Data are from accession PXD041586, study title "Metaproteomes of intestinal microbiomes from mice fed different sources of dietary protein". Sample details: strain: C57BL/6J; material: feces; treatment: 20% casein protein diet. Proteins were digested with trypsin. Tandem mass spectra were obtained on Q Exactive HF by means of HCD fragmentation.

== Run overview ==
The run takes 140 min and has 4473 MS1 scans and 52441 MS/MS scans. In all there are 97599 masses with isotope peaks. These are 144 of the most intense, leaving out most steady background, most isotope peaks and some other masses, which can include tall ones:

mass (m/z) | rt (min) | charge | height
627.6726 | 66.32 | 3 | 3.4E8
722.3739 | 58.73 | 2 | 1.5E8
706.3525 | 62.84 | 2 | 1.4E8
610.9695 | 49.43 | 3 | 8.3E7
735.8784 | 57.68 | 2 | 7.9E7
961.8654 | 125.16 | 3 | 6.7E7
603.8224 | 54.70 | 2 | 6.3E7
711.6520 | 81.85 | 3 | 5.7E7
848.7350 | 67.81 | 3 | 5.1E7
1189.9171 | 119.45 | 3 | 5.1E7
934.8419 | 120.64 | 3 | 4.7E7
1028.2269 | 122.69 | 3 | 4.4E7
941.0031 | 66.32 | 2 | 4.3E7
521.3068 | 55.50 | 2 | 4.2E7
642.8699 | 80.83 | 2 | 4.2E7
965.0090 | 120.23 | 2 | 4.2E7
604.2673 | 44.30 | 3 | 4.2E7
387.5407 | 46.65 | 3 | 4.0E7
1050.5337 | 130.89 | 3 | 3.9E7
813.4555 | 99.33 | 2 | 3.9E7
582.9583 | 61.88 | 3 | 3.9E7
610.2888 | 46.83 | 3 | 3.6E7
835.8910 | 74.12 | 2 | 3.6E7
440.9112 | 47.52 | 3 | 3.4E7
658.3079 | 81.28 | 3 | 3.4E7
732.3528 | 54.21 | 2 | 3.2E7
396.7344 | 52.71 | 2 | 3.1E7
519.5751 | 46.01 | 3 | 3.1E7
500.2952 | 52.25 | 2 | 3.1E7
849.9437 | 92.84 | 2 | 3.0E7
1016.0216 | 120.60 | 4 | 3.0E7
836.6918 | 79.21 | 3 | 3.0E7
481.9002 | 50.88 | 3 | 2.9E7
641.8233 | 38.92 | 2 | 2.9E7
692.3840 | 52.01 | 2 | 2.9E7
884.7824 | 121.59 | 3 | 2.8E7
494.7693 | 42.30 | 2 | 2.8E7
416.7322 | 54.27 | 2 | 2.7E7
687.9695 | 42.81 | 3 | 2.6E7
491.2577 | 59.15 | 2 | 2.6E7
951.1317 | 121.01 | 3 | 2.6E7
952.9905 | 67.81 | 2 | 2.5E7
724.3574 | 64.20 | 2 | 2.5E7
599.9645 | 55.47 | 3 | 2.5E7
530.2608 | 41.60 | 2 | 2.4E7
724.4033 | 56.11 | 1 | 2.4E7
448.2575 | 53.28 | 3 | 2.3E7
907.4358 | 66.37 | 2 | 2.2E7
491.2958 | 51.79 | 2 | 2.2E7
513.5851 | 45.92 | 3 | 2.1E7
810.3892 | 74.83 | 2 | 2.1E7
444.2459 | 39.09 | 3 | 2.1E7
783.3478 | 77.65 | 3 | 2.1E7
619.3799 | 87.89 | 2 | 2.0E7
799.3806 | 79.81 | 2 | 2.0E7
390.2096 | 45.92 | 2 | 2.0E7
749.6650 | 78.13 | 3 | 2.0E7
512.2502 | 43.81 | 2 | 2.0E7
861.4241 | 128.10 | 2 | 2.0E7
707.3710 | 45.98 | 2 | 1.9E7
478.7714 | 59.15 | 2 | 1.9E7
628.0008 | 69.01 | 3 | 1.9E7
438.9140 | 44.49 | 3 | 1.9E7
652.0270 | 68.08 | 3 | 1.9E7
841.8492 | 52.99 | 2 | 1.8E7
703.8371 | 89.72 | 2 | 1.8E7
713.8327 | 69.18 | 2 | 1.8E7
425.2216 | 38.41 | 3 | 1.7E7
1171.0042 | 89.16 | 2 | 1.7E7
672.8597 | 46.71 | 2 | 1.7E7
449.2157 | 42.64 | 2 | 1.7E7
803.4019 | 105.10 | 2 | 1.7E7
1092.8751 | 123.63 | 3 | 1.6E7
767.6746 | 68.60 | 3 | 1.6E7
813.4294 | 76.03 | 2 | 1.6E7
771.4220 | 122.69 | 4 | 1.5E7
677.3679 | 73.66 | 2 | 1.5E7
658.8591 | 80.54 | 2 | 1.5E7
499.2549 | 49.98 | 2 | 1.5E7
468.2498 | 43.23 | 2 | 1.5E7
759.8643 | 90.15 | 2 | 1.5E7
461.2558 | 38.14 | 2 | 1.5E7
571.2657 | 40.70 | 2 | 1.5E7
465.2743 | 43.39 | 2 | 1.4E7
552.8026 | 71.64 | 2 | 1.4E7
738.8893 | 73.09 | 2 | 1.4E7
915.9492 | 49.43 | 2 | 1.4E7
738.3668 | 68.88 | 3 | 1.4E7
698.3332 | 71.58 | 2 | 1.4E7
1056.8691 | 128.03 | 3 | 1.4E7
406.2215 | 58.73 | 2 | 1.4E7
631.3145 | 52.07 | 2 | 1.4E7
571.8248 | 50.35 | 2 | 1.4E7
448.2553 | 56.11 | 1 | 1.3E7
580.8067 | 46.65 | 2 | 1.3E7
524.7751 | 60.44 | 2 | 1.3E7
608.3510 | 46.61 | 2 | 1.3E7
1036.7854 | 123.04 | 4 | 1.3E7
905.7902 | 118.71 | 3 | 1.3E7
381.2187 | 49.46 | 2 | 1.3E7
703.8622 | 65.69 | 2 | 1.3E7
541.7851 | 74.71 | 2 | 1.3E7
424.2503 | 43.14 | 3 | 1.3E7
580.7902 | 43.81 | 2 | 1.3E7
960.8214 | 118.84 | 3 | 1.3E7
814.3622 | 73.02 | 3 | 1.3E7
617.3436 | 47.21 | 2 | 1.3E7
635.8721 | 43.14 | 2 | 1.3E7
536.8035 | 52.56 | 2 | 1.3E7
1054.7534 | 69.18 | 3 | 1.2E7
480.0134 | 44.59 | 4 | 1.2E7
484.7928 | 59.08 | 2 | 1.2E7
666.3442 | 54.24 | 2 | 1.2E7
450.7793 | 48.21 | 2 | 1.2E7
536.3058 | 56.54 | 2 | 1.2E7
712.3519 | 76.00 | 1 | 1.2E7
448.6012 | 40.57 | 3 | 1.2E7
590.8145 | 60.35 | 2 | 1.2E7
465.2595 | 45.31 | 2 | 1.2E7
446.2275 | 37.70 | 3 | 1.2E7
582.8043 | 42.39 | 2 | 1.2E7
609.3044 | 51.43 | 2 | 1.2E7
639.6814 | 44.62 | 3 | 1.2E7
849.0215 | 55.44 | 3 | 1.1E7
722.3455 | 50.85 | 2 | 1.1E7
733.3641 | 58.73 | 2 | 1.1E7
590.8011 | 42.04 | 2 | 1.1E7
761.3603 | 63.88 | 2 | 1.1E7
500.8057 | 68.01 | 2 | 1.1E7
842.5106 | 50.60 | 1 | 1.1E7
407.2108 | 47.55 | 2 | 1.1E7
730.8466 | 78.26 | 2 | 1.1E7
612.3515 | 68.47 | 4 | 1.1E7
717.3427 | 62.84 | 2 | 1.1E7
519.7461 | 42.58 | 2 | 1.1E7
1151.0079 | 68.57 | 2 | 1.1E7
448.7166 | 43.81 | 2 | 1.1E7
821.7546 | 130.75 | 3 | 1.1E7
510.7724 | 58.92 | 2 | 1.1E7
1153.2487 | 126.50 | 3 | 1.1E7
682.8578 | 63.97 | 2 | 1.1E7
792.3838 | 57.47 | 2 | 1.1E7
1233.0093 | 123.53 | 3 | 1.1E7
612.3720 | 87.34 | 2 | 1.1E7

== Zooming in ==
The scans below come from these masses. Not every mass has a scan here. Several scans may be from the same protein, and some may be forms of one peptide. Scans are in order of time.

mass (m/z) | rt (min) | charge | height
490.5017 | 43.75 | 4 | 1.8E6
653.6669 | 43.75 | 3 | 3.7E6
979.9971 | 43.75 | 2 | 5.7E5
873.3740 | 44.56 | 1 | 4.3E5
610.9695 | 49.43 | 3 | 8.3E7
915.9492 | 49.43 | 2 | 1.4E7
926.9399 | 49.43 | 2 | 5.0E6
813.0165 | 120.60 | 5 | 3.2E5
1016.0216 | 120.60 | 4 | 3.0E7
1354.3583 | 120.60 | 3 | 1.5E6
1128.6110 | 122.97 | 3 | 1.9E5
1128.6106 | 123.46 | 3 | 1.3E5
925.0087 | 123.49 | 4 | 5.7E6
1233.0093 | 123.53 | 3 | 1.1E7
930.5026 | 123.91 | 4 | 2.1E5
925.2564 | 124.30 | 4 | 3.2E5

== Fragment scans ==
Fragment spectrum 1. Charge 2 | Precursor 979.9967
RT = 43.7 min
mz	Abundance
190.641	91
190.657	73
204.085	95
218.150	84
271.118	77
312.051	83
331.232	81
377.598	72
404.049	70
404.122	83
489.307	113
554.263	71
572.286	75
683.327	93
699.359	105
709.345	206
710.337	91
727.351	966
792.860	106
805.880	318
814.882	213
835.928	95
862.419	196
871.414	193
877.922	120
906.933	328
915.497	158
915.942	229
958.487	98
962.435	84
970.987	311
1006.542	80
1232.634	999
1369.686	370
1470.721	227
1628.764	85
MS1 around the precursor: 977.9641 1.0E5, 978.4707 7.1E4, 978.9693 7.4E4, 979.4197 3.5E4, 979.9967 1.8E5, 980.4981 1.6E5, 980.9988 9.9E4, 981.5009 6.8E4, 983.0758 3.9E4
Ranking:
  KC(cam)TVTHPESDTLTGTIAK 99%
Protein: Igh protein (Igh-VJ558, Q99KA4, Mus musculus)
Ion assignments:
1232.634 y12
727.351 b6
1369.686 y13
906.933 b17^2
805.880 b15-18^2
970.987 p-18^2
915.942 y17^2
1470.721 y14
814.882 b15^2
709.345 b6-18
862.419 b16-18^2
871.414 b16^2
489.307 y5
699.359 a6
835.928 y16^2
710.337 b6-17
1628.764 b15
218.150 y2
331.232 y3
1006.542 y10
271.118 b2-18
572.286 b5-18

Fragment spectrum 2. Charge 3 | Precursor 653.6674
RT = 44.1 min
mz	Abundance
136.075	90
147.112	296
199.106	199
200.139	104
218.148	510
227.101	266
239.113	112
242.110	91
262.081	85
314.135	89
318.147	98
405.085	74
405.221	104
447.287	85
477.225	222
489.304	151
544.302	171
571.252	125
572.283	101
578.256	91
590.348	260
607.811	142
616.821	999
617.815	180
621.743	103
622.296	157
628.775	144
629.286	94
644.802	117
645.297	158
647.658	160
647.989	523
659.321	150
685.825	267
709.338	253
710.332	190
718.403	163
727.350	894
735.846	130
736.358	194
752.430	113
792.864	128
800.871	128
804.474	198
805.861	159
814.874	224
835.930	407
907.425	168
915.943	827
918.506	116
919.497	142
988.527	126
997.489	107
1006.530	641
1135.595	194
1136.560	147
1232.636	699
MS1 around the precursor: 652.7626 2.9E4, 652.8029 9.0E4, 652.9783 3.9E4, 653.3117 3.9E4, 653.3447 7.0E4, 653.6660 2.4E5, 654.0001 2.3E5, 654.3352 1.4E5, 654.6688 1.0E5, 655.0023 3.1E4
The same neutral mass as scan 1, at another charge and at about the same time. Shared peaks include scan 1's b6, b15^2, y2, y5, y10, y12, y16^2 and y17^2.
Ranking:
  KC(cam)TVTHPESDTLTGTIAK 99%
Protein: Igh protein (Igh-VJ558, Q99KA4, Mus musculus)
Ion assignments:
616.821 y12^2
727.350 b6
915.943 y17^2
1232.636 y12
1006.530 y10
647.989 p-17^3
218.148 y2
835.930 y16^2
147.112 y1
227.101 int. PE
590.348 y6
709.338 b6-18
814.874 b15^2
477.225 b8^2
199.106 int. PE-28
804.474 y8
1135.595 y11
710.332 b6-17
907.425 y17-17^2
647.658 p-18^3
805.861 b15-18^2
489.304 y5
628.775 b11^2
607.811 y12-18^2
919.497 y9
735.846 b13^2
988.527 y10-18
239.113 int. TH
200.139 y2-18
572.283 b5-18
578.256 b10^2
314.135 int. PES

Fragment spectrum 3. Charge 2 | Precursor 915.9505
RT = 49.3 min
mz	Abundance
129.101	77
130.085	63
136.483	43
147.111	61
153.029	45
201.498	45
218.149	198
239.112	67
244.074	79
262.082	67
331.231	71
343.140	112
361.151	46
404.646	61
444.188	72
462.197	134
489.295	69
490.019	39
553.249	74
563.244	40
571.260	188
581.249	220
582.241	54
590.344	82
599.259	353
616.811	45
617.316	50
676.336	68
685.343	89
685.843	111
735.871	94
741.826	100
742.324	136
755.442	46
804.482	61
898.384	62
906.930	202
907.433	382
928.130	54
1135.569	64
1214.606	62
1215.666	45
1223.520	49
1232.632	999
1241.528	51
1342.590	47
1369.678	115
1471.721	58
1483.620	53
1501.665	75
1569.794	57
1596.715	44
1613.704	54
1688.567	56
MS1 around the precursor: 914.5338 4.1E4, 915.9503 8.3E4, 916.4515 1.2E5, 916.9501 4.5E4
Against scan 1, this peptide measures about 128.09 Da lighter. Shared peaks include scan 1's y2, y3, y5, y12 and y13. Moved by the same mass: scan 1's b6 to 599.259 (b5 here).
Ranking:
  C(cam)TVTHPESDTLTGTIAK 99%
Protein: Igh protein (Igh-VJ558, Q99KA4, Mus musculus)
Ion assignments:
1232.632 y12
907.433 p-17^2
599.259 b5
581.249 b5-18
906.930 p-18^2
218.149 y2
571.260 a5
742.324 b14-18^2 M+1
462.197 b4
1369.678 y13
343.140 b3-18
685.843 y13^2 M+1
741.826 b14-18^2
735.871 y14^2
685.343 y13^2
590.344 y6
244.074 b2-18
129.101 y1-18
444.188 b4-18
331.231 y3
489.295 y5
676.336 y13-18^2
239.112 int. TH
262.082 b2
1135.569 y11
130.085 y1-17
1214.606 y12-18
147.111 y1
804.482 y8
1569.794 y15
1613.704 b15
1241.528 b11
617.316 y12^2 M+1
1223.520 b11-18
1342.590 b12
361.151 b3
616.811 y12^2

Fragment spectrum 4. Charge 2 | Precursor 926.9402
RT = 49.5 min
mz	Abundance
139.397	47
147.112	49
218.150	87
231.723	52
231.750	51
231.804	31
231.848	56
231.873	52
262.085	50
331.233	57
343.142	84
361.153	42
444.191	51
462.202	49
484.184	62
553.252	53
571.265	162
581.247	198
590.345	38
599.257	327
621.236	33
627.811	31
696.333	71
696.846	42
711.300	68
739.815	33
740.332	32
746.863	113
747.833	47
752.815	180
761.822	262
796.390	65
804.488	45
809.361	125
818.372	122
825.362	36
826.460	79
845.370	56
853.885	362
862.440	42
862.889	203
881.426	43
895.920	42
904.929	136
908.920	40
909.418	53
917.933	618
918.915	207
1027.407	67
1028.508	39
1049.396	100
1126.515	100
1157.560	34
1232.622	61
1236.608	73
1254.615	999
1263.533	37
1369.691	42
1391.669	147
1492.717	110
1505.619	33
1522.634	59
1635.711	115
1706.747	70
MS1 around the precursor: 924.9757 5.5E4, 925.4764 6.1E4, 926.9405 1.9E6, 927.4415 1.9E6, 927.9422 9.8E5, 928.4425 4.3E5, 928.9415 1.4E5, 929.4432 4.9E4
Compared with scan 3, this peptide measures about 21.98 Da heavier. The peaks in common include that scan's b3, b4, b5, y1, y2, y3, y6 and y8. Shifted by that mass, divided by the ion's charge: that scan's b11 to 1263.533, b15 to 1635.711, y11 to 1157.560, y12 to 1254.615, y12^2 to 627.811.
Ranking:
  C(cam)TVTHPESDTLTGTIAK with a sodium ion in place of a proton (+21.982 Da); the site is not settled 90%
Protein: Igh protein (Igh-VJ558, Q99KA4, Mus musculus)
Ion assignments:
1254.615 y12
917.933 p-18^2
853.885 b16^2
599.257 b5
761.822 b14^2
581.247 b5-18
752.815 b14-18^2
571.265 a5
1391.669 y13
809.361 b15-18^2
818.372 b15^2
1635.711 b15
746.863 y14^2
1492.717 y14
1049.396 b9
218.150 y2
343.142 b3-18
1236.608 y12-18
696.333 y13^2
1706.747 b16
711.300 b13^2
796.390 y15^2
1522.634 b14
331.233 y3
444.191 b4-18
262.085 b2
462.202 b4
147.112 y1
804.488 y8
361.153 b3
1028.508 y10
590.345 y6
1263.533 b11
825.362 b7
1157.560 y11
627.811 y12^2

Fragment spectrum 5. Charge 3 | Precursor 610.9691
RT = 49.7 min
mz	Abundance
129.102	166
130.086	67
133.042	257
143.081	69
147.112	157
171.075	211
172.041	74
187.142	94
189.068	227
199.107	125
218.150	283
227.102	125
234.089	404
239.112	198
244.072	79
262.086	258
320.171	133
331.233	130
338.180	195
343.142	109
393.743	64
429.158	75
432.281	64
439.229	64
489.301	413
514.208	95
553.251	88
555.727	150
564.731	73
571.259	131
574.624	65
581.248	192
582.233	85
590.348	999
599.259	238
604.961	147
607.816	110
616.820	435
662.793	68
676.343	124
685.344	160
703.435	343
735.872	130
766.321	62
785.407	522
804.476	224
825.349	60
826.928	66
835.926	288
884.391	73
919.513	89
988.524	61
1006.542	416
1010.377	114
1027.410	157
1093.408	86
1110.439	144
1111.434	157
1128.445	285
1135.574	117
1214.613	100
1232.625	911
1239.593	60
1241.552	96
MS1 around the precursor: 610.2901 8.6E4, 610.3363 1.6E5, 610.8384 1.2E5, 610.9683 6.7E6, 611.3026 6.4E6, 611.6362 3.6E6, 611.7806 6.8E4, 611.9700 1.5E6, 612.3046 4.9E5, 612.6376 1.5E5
The same neutral mass as scan 3, in a different charge state and at about the same time. Shared peaks include that scan's y5, y6, y8, y11, y12, y12^2, y13^2 and y14^2.
Ranking:
  C(cam)TVTHPESDTLTGTIAK 99%
Protein: Igh protein (Igh-VJ558, Q99KA4, Mus musculus)
Ion assignments:
590.348 y6
1232.625 y12
785.407 y15^2
616.820 y12^2
1006.542 y10
489.301 y5
234.089 a2
703.435 y7
835.926 y16^2
1128.445 b10
218.150 y2
262.086 b2
133.042 a1
599.259 b5
804.476 y8
239.112 int. TH
338.180 int. VTH
581.248 b5-18
129.102 y1-18
685.344 y13^2
1111.434 b10-18 M+1
1027.410 b9
147.112 y1
555.727 b10-18^2
604.961 p-18^3
1110.439 b10-18
320.171 int. VTH-18
571.259 a5
735.872 y14^2
331.233 y3
199.107 int. PE-28
227.102 int. PE
676.343 y13-18^2
1135.574 y11
607.816 y12-18^2
343.142 b3-18
1214.613 y12-18
1241.552 b11
514.208 b9^2
919.513 y9
244.072 b2-18
429.158 int. PESD
564.731 b10^2
662.793 b12-18^2
130.086 y1-17
826.928 y16-18^2
393.743 y8-18^2
439.229 int. TVTH
432.281 y4
988.524 y10-18
825.349 b7

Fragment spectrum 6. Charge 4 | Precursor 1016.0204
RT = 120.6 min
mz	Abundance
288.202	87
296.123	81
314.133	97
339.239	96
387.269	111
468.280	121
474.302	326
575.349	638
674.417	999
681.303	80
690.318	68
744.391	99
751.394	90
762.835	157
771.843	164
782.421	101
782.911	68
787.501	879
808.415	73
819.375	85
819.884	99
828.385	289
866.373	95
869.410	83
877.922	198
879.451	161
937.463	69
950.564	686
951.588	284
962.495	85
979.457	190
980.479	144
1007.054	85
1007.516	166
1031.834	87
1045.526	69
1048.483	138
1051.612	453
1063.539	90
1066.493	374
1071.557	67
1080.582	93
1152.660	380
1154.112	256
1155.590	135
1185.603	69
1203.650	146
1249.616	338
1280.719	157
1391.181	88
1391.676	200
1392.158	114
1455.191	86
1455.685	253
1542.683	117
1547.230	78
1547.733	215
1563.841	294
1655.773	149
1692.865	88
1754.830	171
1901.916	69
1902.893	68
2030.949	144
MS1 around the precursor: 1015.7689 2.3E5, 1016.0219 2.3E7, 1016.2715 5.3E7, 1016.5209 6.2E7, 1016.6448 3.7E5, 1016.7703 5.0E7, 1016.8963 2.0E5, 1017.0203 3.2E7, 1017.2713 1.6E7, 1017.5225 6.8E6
Ranking:
  WLHGNEELSPESYLVFEPLKEPGEGATTYLVTSVLR 99%
Protein: Igh protein (Igh-VJ558, Q99KA4, Mus musculus)
Ion assignments:
674.417 y6
787.501 y7
950.564 y8
575.349 y5
1051.612 y9
1152.660 y10
1066.493 b9
1249.616 b21^2
474.302 y4
1563.841 y15
828.385 b14^2
1154.112 y21^2
1455.685 b26^2 M+1
1547.733 b28-17^2
1391.676 b24^2 M+1
877.922 b15^2
979.457 b8
1754.830 b15
771.843 b13^2
762.835 b13-18^2
1280.719 y12
1655.773 b14
1203.650 y22^2
2030.949 b17
1048.483 b9-18
468.280 int. EPLK
1542.683 b13
387.269 y3
782.421 y15^2
819.884 b14-17^2
314.133 int. SPE
339.239 int. PLK
866.373 b7
1080.582 y20^2
1692.865 y16
1391.181 b24^2
288.202 y2
1455.191 b26^2
819.375 b14-18^2
1007.054 y19-18^2
869.410 b15-17^2
296.123 int. SPE-18
681.303 b12-18^2
1547.230 b28-18^2
1901.916 b16
690.318 b12^2

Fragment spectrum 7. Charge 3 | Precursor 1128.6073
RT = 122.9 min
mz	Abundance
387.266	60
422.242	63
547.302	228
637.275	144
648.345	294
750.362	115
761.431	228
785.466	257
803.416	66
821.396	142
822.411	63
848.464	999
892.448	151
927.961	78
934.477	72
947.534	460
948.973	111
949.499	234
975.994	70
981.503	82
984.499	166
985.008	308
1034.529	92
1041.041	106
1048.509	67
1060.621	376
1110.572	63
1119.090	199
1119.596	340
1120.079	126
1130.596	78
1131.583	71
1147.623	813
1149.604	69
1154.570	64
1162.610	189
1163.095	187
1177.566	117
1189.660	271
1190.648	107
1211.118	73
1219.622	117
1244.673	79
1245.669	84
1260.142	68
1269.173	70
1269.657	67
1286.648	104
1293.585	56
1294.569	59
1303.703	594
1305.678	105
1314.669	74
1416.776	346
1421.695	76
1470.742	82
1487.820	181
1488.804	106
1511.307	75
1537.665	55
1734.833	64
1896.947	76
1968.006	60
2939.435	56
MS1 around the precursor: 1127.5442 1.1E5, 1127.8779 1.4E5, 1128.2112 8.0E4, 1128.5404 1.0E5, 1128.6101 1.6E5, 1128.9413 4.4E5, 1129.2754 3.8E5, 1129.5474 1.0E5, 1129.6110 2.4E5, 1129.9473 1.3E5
Ranking:
  NTFPPQVHLLPPPSEELALNELVSLTC(cam)LVR 50%
  NTFPPQVHLIPPPSEELALNELVSLTC(cam)LVR 50%
Protein: Igh protein (Igh-VJ558, Q99KA4, Mus musculus)
Ion assignments (top candidate):
848.464 y7
1147.623 b10
1303.703 y11
947.534 y8
1060.621 y9
1416.776 y12
1119.596 y20^2 M+1
985.008 b18^2 M+1
648.345 y5
1189.660 y10
761.431 y6
547.302 y4
1119.090 y20^2
1162.610 b21^2
1487.820 y13
984.499 b18^2
892.448 b16^2
1041.041 b19^2
1034.529 b9
1245.669 b11 M+1
1244.673 b11
1130.596 b10-17
1511.307 y27^2
975.994 b18-17^2
1260.142 b23-17^2
1110.572 y20-17^2
1968.006 b18
387.266 y3

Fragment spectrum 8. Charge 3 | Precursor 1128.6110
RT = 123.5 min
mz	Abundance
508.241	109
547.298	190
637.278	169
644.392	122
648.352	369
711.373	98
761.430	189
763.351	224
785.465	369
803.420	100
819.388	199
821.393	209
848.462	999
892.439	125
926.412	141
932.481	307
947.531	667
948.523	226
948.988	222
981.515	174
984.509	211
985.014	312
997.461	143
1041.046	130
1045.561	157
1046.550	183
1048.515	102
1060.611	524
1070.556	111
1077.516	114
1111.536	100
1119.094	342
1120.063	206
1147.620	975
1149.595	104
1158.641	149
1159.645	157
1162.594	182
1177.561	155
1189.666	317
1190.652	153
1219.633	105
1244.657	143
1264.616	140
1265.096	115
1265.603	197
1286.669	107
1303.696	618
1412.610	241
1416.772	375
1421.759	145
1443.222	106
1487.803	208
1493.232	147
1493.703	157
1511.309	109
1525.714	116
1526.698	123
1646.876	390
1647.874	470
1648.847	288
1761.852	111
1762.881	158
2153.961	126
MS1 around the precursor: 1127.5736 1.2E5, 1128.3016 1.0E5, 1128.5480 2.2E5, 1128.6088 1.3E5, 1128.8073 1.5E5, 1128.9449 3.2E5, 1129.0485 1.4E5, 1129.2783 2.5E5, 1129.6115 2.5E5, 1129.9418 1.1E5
Ranking:
  NTFPPQVHLLPPPSEELALNELVSLTC(cam)LVR 45%
  NTFPPQVHLIPPPSEELALNELVSLTC(cam)LVR 45%
Protein: Igh protein (Igh-VJ558, Q99KA4, Mus musculus)
Ion assignments (top candidate):
848.462 y7
1147.620 b10
947.531 y8
1303.696 y11
1060.611 y9
1416.772 y12
648.352 y5
1119.094 y20^2
1189.666 y10
985.014 b18^2 M+1
948.988 b17^2
984.509 b18^2
1487.803 y13
547.298 y4
761.430 y6
1162.594 b21^2
637.278 int. PPPSEE
1421.759 b13-17
1244.657 b11
1041.046 b19^2
892.439 b16^2
1070.556 y19^2
1511.309 y27^2
1286.669 y11-17
711.373 b13-17^2

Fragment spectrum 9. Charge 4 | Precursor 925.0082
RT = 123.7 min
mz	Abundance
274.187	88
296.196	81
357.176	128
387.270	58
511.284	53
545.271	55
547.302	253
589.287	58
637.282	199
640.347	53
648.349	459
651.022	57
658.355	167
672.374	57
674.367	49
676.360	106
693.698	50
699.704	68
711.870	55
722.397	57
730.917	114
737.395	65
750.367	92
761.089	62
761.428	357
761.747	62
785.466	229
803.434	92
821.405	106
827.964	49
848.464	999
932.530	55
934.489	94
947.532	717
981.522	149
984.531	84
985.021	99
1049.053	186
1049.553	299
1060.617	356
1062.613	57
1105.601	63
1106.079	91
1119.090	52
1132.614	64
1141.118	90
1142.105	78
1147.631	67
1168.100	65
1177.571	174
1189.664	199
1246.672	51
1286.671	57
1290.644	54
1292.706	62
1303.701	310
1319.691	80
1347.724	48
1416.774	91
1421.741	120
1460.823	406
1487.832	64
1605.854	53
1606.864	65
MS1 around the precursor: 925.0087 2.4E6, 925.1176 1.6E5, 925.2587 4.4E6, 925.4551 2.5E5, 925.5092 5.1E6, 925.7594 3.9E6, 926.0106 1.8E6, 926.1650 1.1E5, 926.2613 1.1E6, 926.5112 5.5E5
Ranking:
  ITVNTFPPQVHLLPPPSEELALNELVSLTC(cam)LVR 99%
Protein: Igh protein (Igh-VJ558, Q99KA4, Mus musculus)
Ion assignments:
848.464 y7
947.532 y8
648.349 y5
1460.823 b13
761.428 y6
1060.617 y9
1303.701 y11
1049.553 b19^2 M+1
547.302 y4
1189.664 y10
637.282 int. PPPSEE
1049.053 b19^2
658.355 b6-18
357.176 int. LNE
730.917 b13^2
676.360 b6
1416.774 y12
1141.118 b21^2
274.187 y2
984.531 b18^2
296.196 b3-18
1132.614 b21-17^2
1487.832 y13
1105.601 b20^2
387.270 y3
722.397 b13-17^2
1286.671 y11-17
511.284 b5-18
1119.090 y20^2
674.367 b12^2
827.964 b15^2
1347.724 b12

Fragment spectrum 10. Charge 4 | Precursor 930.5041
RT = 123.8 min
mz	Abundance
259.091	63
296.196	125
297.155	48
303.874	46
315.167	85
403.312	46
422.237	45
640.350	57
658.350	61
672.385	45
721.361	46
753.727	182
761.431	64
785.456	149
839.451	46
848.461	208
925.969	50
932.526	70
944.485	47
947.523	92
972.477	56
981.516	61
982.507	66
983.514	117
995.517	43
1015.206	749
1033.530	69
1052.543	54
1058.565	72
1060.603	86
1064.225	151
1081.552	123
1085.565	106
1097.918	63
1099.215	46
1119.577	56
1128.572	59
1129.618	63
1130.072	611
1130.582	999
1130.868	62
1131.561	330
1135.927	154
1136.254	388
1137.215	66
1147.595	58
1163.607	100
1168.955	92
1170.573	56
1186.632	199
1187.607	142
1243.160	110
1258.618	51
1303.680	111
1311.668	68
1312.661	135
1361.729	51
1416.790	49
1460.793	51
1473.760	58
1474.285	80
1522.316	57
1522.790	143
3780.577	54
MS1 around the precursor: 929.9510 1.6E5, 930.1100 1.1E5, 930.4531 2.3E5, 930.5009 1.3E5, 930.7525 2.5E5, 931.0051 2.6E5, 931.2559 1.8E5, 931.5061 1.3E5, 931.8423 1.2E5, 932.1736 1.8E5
Against scan 9, this peptide measures about 21.98 Da heavier. Shared peaks include scan 9's b13, y6, y7, y8, y9, y11 and y12. Moved by the same mass, divided by the ion's charge: that scan's b18^2 to 995.517, y20^2 to 1130.072.
Ranking:
  ITVNTFPPQVHLLPPPSEELALNELVSLTC(cam)LVR, carrying a sodium ion in place of a proton (+21.982 Da) at an undetermined site 90%
Protein: Igh protein (Igh-VJ558, Q99KA4, Mus musculus)
Ion assignments:
1130.582 y20^2 M+1
1015.206 y27^3
1130.072 y20^2
1136.254 y30^3 M+1
848.461 y7
1186.632 y21^2
1135.927 y30^3
1064.225 y28^3
296.196 b3-18
1081.552 y19^2
1303.680 y11
1243.160 y22^2
1168.955 y31^3
947.523 y8
1060.603 y9
1311.668 y23^2
761.431 y6
1097.918 y29^3
658.350 b6-18
981.516 b9-17
1473.760 y26^2
1522.316 y27^2
1460.793 b13
1416.790 y12
422.237 int. PPQV
995.517 b18^2

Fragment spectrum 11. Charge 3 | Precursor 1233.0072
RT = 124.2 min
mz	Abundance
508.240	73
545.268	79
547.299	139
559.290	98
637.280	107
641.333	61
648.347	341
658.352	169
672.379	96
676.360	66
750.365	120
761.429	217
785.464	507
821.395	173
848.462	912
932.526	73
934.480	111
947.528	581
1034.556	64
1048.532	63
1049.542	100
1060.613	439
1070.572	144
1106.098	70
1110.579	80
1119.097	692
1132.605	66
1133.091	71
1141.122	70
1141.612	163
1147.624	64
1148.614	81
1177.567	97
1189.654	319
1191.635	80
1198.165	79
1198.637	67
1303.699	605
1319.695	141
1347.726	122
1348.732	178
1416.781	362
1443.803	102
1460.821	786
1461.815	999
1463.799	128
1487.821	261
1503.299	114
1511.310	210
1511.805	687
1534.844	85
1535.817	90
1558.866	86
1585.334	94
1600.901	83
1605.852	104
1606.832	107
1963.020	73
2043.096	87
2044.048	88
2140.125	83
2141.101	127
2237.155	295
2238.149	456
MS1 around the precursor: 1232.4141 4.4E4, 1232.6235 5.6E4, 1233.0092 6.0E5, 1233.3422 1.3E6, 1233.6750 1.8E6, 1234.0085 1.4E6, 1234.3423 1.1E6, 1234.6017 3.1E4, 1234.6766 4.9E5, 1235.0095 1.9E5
The same neutral mass as scan 9, at another charge and at about the same time. Recurring here: that scan's y7, y8, y9, y10, y11, y12, y13 and y20^2.
Ranking:
  ITVNTFPPQVHLLPPPSEELALNELVSLTC(cam)LVR 99%
Protein: Igh protein (Igh-VJ558, Q99KA4, Mus musculus)
Ion assignments:
1461.815 b13 M+1
848.462 y7
1460.821 b13
1119.097 y20^2
1511.805 y27^2 M+1
1303.699 y11
947.528 y8
2238.149 y20 M+1
1060.613 y9
1416.781 y12
648.347 y5
1189.654 y10
2237.155 y20
1487.821 y13
761.429 y6
1511.310 y27^2
1348.732 b12 M+1
658.352 b6-18
1070.572 y19^2
547.299 y4
1347.726 b12
637.280 int. PPPSEE
1443.803 b13-17
672.379 int. PPQVHL
1600.901 y14
2140.125 y19
1110.579 y20-17^2
508.240 int. PPPSE
1141.122 b21^2
676.360 b6
1132.605 b21-17^2

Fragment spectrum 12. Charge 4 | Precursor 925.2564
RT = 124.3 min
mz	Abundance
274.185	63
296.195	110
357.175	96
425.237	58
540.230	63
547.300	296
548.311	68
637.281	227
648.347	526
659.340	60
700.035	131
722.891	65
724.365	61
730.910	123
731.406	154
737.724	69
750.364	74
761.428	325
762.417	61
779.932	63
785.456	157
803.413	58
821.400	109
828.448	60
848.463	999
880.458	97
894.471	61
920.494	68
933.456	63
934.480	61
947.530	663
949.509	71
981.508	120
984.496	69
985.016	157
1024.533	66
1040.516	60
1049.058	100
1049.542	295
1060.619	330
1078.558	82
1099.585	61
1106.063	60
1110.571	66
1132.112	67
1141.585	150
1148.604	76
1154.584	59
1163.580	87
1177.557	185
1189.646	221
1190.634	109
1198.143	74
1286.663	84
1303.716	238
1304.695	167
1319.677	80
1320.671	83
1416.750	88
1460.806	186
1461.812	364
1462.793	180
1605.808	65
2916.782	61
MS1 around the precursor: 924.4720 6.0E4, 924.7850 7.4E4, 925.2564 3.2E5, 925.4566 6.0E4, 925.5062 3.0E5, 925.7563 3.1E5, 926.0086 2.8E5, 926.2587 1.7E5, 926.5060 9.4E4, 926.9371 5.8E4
Against scan 9, this peptide measures about 0.99 Da heavier. Recurring here: that scan's y4, y5, y6, y7, y8, y9, y10 and y11. Shifted by that mass, divided by the ion's charge: that scan's b13 to 1461.812, b13^2 to 731.406, b15^2 to 828.448, b18^2 to 985.016, b19^2 to 1049.542.
Ranking:
  ITVN(deam)TFPPQVHLLPPPSEELALNELVSLTC(cam)LVR 95%
Protein: Igh protein (Igh-VJ558, Q99KA4, Mus musculus)
Ion assignments:
848.463 y7
947.530 y8
648.347 y5
1461.812 b13
1060.619 y9
761.428 y6
547.300 y4
1049.542 b19^2
1303.716 y11
637.281 int. PPPSEE
1189.646 y10
1462.793 y26^2
985.016 b18^2
731.406 b13^2
1141.585 b21^2
981.508 b9-18
296.195 b3-18
357.175 int. LNE
1416.750 b26-18^2
1286.663 y11-17
1319.677 b24^2
1198.143 b22^2
920.494 b17^2
1110.571 y20-17^2
722.891 b13-17^2
274.185 y2
540.230 int. PPSEE
779.932 b14^2
828.448 b15^2
659.340 b6-18

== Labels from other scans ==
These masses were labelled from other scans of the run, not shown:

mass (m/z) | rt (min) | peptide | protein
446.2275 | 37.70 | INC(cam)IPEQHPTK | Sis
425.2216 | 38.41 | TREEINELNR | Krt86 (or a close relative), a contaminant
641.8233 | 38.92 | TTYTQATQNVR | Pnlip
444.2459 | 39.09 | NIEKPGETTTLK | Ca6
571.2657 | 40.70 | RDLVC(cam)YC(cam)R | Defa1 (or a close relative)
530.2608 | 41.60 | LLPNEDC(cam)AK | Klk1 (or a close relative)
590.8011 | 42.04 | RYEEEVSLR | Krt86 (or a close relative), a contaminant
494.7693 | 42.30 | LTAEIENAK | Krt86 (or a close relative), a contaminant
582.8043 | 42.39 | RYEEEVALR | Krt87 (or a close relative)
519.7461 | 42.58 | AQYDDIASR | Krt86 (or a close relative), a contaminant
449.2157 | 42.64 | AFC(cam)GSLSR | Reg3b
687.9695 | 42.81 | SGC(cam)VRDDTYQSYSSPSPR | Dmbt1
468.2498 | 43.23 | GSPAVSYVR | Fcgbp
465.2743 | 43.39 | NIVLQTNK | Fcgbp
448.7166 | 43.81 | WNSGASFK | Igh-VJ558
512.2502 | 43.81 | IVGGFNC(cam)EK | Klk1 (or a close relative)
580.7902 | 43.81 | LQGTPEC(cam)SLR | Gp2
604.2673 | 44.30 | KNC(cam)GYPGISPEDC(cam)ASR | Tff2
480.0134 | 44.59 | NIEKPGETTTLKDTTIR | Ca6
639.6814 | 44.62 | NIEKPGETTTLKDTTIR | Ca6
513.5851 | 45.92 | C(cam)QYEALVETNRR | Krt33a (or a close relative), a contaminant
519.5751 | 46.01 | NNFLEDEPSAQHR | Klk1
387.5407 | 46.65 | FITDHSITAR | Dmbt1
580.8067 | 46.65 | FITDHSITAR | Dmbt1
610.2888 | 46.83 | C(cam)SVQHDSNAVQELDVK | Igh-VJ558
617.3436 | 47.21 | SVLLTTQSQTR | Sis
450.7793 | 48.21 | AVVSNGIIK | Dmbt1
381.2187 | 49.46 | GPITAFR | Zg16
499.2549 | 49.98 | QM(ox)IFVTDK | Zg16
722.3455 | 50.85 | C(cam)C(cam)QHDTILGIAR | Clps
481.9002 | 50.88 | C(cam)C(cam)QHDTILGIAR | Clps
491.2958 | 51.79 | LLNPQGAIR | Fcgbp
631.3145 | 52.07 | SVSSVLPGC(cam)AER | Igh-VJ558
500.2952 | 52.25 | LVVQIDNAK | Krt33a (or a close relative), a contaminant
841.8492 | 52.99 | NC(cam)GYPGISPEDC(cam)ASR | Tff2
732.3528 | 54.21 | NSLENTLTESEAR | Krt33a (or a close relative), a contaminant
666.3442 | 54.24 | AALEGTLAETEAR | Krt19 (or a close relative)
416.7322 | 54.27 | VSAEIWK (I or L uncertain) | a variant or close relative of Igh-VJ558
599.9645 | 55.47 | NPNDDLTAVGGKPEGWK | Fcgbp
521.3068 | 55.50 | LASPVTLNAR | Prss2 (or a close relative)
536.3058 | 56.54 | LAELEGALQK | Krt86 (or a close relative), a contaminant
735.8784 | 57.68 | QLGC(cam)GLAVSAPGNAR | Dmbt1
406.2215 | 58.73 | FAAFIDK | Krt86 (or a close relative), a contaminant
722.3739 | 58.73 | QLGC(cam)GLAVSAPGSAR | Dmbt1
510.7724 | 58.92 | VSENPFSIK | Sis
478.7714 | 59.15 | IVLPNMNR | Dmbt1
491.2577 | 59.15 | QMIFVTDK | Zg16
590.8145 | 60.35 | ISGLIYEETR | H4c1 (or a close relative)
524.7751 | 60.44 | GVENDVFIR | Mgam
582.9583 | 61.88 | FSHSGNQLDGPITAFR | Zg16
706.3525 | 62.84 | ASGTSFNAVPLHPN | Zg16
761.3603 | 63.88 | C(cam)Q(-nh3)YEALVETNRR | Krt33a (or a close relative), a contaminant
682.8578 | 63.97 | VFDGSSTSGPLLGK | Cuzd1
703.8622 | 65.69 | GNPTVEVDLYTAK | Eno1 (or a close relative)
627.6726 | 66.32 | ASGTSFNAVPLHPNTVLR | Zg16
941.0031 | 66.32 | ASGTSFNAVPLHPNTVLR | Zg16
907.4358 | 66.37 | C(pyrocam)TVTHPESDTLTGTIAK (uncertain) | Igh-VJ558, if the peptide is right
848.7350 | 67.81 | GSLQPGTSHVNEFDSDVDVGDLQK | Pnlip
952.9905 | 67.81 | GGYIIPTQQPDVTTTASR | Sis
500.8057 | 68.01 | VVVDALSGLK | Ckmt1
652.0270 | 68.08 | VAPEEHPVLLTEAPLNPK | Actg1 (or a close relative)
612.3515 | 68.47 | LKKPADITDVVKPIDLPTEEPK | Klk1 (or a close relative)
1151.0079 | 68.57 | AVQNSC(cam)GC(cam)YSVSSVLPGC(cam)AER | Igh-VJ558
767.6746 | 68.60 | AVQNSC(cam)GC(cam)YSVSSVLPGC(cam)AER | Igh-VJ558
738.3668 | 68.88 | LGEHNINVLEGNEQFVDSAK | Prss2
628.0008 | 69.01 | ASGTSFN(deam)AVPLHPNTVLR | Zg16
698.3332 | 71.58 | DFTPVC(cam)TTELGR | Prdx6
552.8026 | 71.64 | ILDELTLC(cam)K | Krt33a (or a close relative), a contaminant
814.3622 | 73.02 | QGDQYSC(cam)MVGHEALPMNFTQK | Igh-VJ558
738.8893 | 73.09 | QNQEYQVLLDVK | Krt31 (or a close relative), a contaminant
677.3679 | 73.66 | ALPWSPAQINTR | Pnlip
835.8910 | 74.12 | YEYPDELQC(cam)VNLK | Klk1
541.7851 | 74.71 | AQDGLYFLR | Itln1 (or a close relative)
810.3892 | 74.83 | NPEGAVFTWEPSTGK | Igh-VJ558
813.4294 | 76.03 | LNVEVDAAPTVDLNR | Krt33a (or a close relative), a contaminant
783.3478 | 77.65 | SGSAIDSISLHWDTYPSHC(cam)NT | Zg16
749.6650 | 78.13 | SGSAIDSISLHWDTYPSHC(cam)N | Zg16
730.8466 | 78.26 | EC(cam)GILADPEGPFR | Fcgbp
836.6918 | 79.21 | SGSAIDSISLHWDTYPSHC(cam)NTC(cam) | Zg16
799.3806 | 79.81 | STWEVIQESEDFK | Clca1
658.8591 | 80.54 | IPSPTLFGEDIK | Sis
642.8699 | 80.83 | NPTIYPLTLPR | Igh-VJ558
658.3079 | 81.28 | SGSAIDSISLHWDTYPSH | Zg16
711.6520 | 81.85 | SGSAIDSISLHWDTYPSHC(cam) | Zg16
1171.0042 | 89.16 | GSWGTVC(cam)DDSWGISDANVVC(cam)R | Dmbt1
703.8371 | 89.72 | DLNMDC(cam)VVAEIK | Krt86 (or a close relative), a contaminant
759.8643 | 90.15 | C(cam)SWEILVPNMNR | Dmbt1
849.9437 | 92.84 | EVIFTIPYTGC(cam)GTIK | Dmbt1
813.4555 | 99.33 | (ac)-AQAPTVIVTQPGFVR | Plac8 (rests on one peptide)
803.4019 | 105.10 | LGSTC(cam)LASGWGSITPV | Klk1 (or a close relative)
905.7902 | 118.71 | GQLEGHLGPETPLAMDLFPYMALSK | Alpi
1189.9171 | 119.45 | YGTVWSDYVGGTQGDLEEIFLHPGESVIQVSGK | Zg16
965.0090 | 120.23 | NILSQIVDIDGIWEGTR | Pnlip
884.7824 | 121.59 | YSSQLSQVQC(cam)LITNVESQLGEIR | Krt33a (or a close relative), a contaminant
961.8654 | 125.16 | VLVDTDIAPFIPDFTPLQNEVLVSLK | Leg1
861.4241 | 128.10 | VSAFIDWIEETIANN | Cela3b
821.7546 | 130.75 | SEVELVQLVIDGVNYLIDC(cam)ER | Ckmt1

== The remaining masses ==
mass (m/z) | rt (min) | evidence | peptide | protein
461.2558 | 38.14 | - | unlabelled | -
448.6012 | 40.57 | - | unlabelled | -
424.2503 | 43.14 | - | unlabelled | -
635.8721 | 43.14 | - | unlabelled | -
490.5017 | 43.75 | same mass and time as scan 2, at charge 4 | KC(cam)TVTHPESDTLTGTIAK | Igh-VJ558
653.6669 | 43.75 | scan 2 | KC(cam)TVTHPESDTLTGTIAK | Igh-VJ558
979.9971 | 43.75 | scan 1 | KC(cam)TVTHPESDTLTGTIAK | Igh-VJ558
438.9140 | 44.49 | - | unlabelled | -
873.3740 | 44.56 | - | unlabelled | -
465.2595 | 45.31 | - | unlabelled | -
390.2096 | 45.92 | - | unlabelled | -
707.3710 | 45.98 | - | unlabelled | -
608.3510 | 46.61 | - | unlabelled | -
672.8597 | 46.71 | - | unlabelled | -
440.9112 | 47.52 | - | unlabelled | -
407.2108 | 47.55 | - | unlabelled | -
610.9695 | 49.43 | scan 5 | C(cam)TVTHPESDTLTGTIAK | Igh-VJ558
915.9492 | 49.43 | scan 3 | C(cam)TVTHPESDTLTGTIAK | Igh-VJ558
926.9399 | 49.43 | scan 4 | C(cam)TVTHPESDTLTGTIAK with a sodium ion in place of a proton (+21.982 Da); the site is not settled | Igh-VJ558
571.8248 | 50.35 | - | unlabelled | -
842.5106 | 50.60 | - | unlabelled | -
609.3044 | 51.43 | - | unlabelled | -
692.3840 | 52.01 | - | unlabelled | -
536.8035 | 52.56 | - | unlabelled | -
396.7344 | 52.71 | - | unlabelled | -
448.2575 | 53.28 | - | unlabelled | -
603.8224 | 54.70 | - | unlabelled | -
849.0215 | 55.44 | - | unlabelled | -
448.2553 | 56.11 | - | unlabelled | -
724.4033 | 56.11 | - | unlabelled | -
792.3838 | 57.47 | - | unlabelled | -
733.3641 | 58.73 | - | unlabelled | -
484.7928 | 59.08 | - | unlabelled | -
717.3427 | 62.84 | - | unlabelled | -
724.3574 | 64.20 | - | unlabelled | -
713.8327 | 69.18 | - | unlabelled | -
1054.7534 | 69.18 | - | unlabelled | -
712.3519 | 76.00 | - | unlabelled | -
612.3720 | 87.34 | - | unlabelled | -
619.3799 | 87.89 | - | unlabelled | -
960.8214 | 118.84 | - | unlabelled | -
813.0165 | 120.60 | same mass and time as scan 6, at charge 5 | WLHGNEELSPESYLVFEPLKEPGEGATTYLVTSVLR | Igh-VJ558
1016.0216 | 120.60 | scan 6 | WLHGNEELSPESYLVFEPLKEPGEGATTYLVTSVLR | Igh-VJ558
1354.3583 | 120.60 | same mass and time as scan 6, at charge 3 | WLHGNEELSPESYLVFEPLKEPGEGATTYLVTSVLR | Igh-VJ558
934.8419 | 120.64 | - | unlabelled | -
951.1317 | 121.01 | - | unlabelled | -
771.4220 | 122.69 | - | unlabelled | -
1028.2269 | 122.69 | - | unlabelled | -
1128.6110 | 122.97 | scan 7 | NTFPPQVHLLPPPSEELALNELVSLTC(cam)LVR (I or L uncertain) | Igh-VJ558
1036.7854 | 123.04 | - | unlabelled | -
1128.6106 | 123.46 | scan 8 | NTFPPQVHLLPPPSEELALNELVSLTC(cam)LVR (I or L uncertain) | Igh-VJ558
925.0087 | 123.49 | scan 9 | ITVNTFPPQVHLLPPPSEELALNELVSLTC(cam)LVR | Igh-VJ558
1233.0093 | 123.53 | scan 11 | ITVNTFPPQVHLLPPPSEELALNELVSLTC(cam)LVR | Igh-VJ558
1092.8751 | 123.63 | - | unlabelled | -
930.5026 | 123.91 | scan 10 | ITVNTFPPQVHLLPPPSEELALNELVSLTC(cam)LVR + a sodium ion in place of a proton (+21.982 Da) (site open) | Igh-VJ558
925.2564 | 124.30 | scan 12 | ITVN(deam)TFPPQVHLLPPPSEELALNELVSLTC(cam)LVR | Igh-VJ558
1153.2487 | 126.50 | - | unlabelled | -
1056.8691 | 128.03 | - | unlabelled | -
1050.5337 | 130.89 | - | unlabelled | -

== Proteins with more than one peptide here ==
- Scans 1, 2, 3, 4, 5, 6, 7, 8, 9, 10, 11 and 12: 5 peptides of Igh protein (Igh-VJ558, Q99KA4, Mus musculus). These scans cover residues 337-387 and 398-433 of its 487 residues.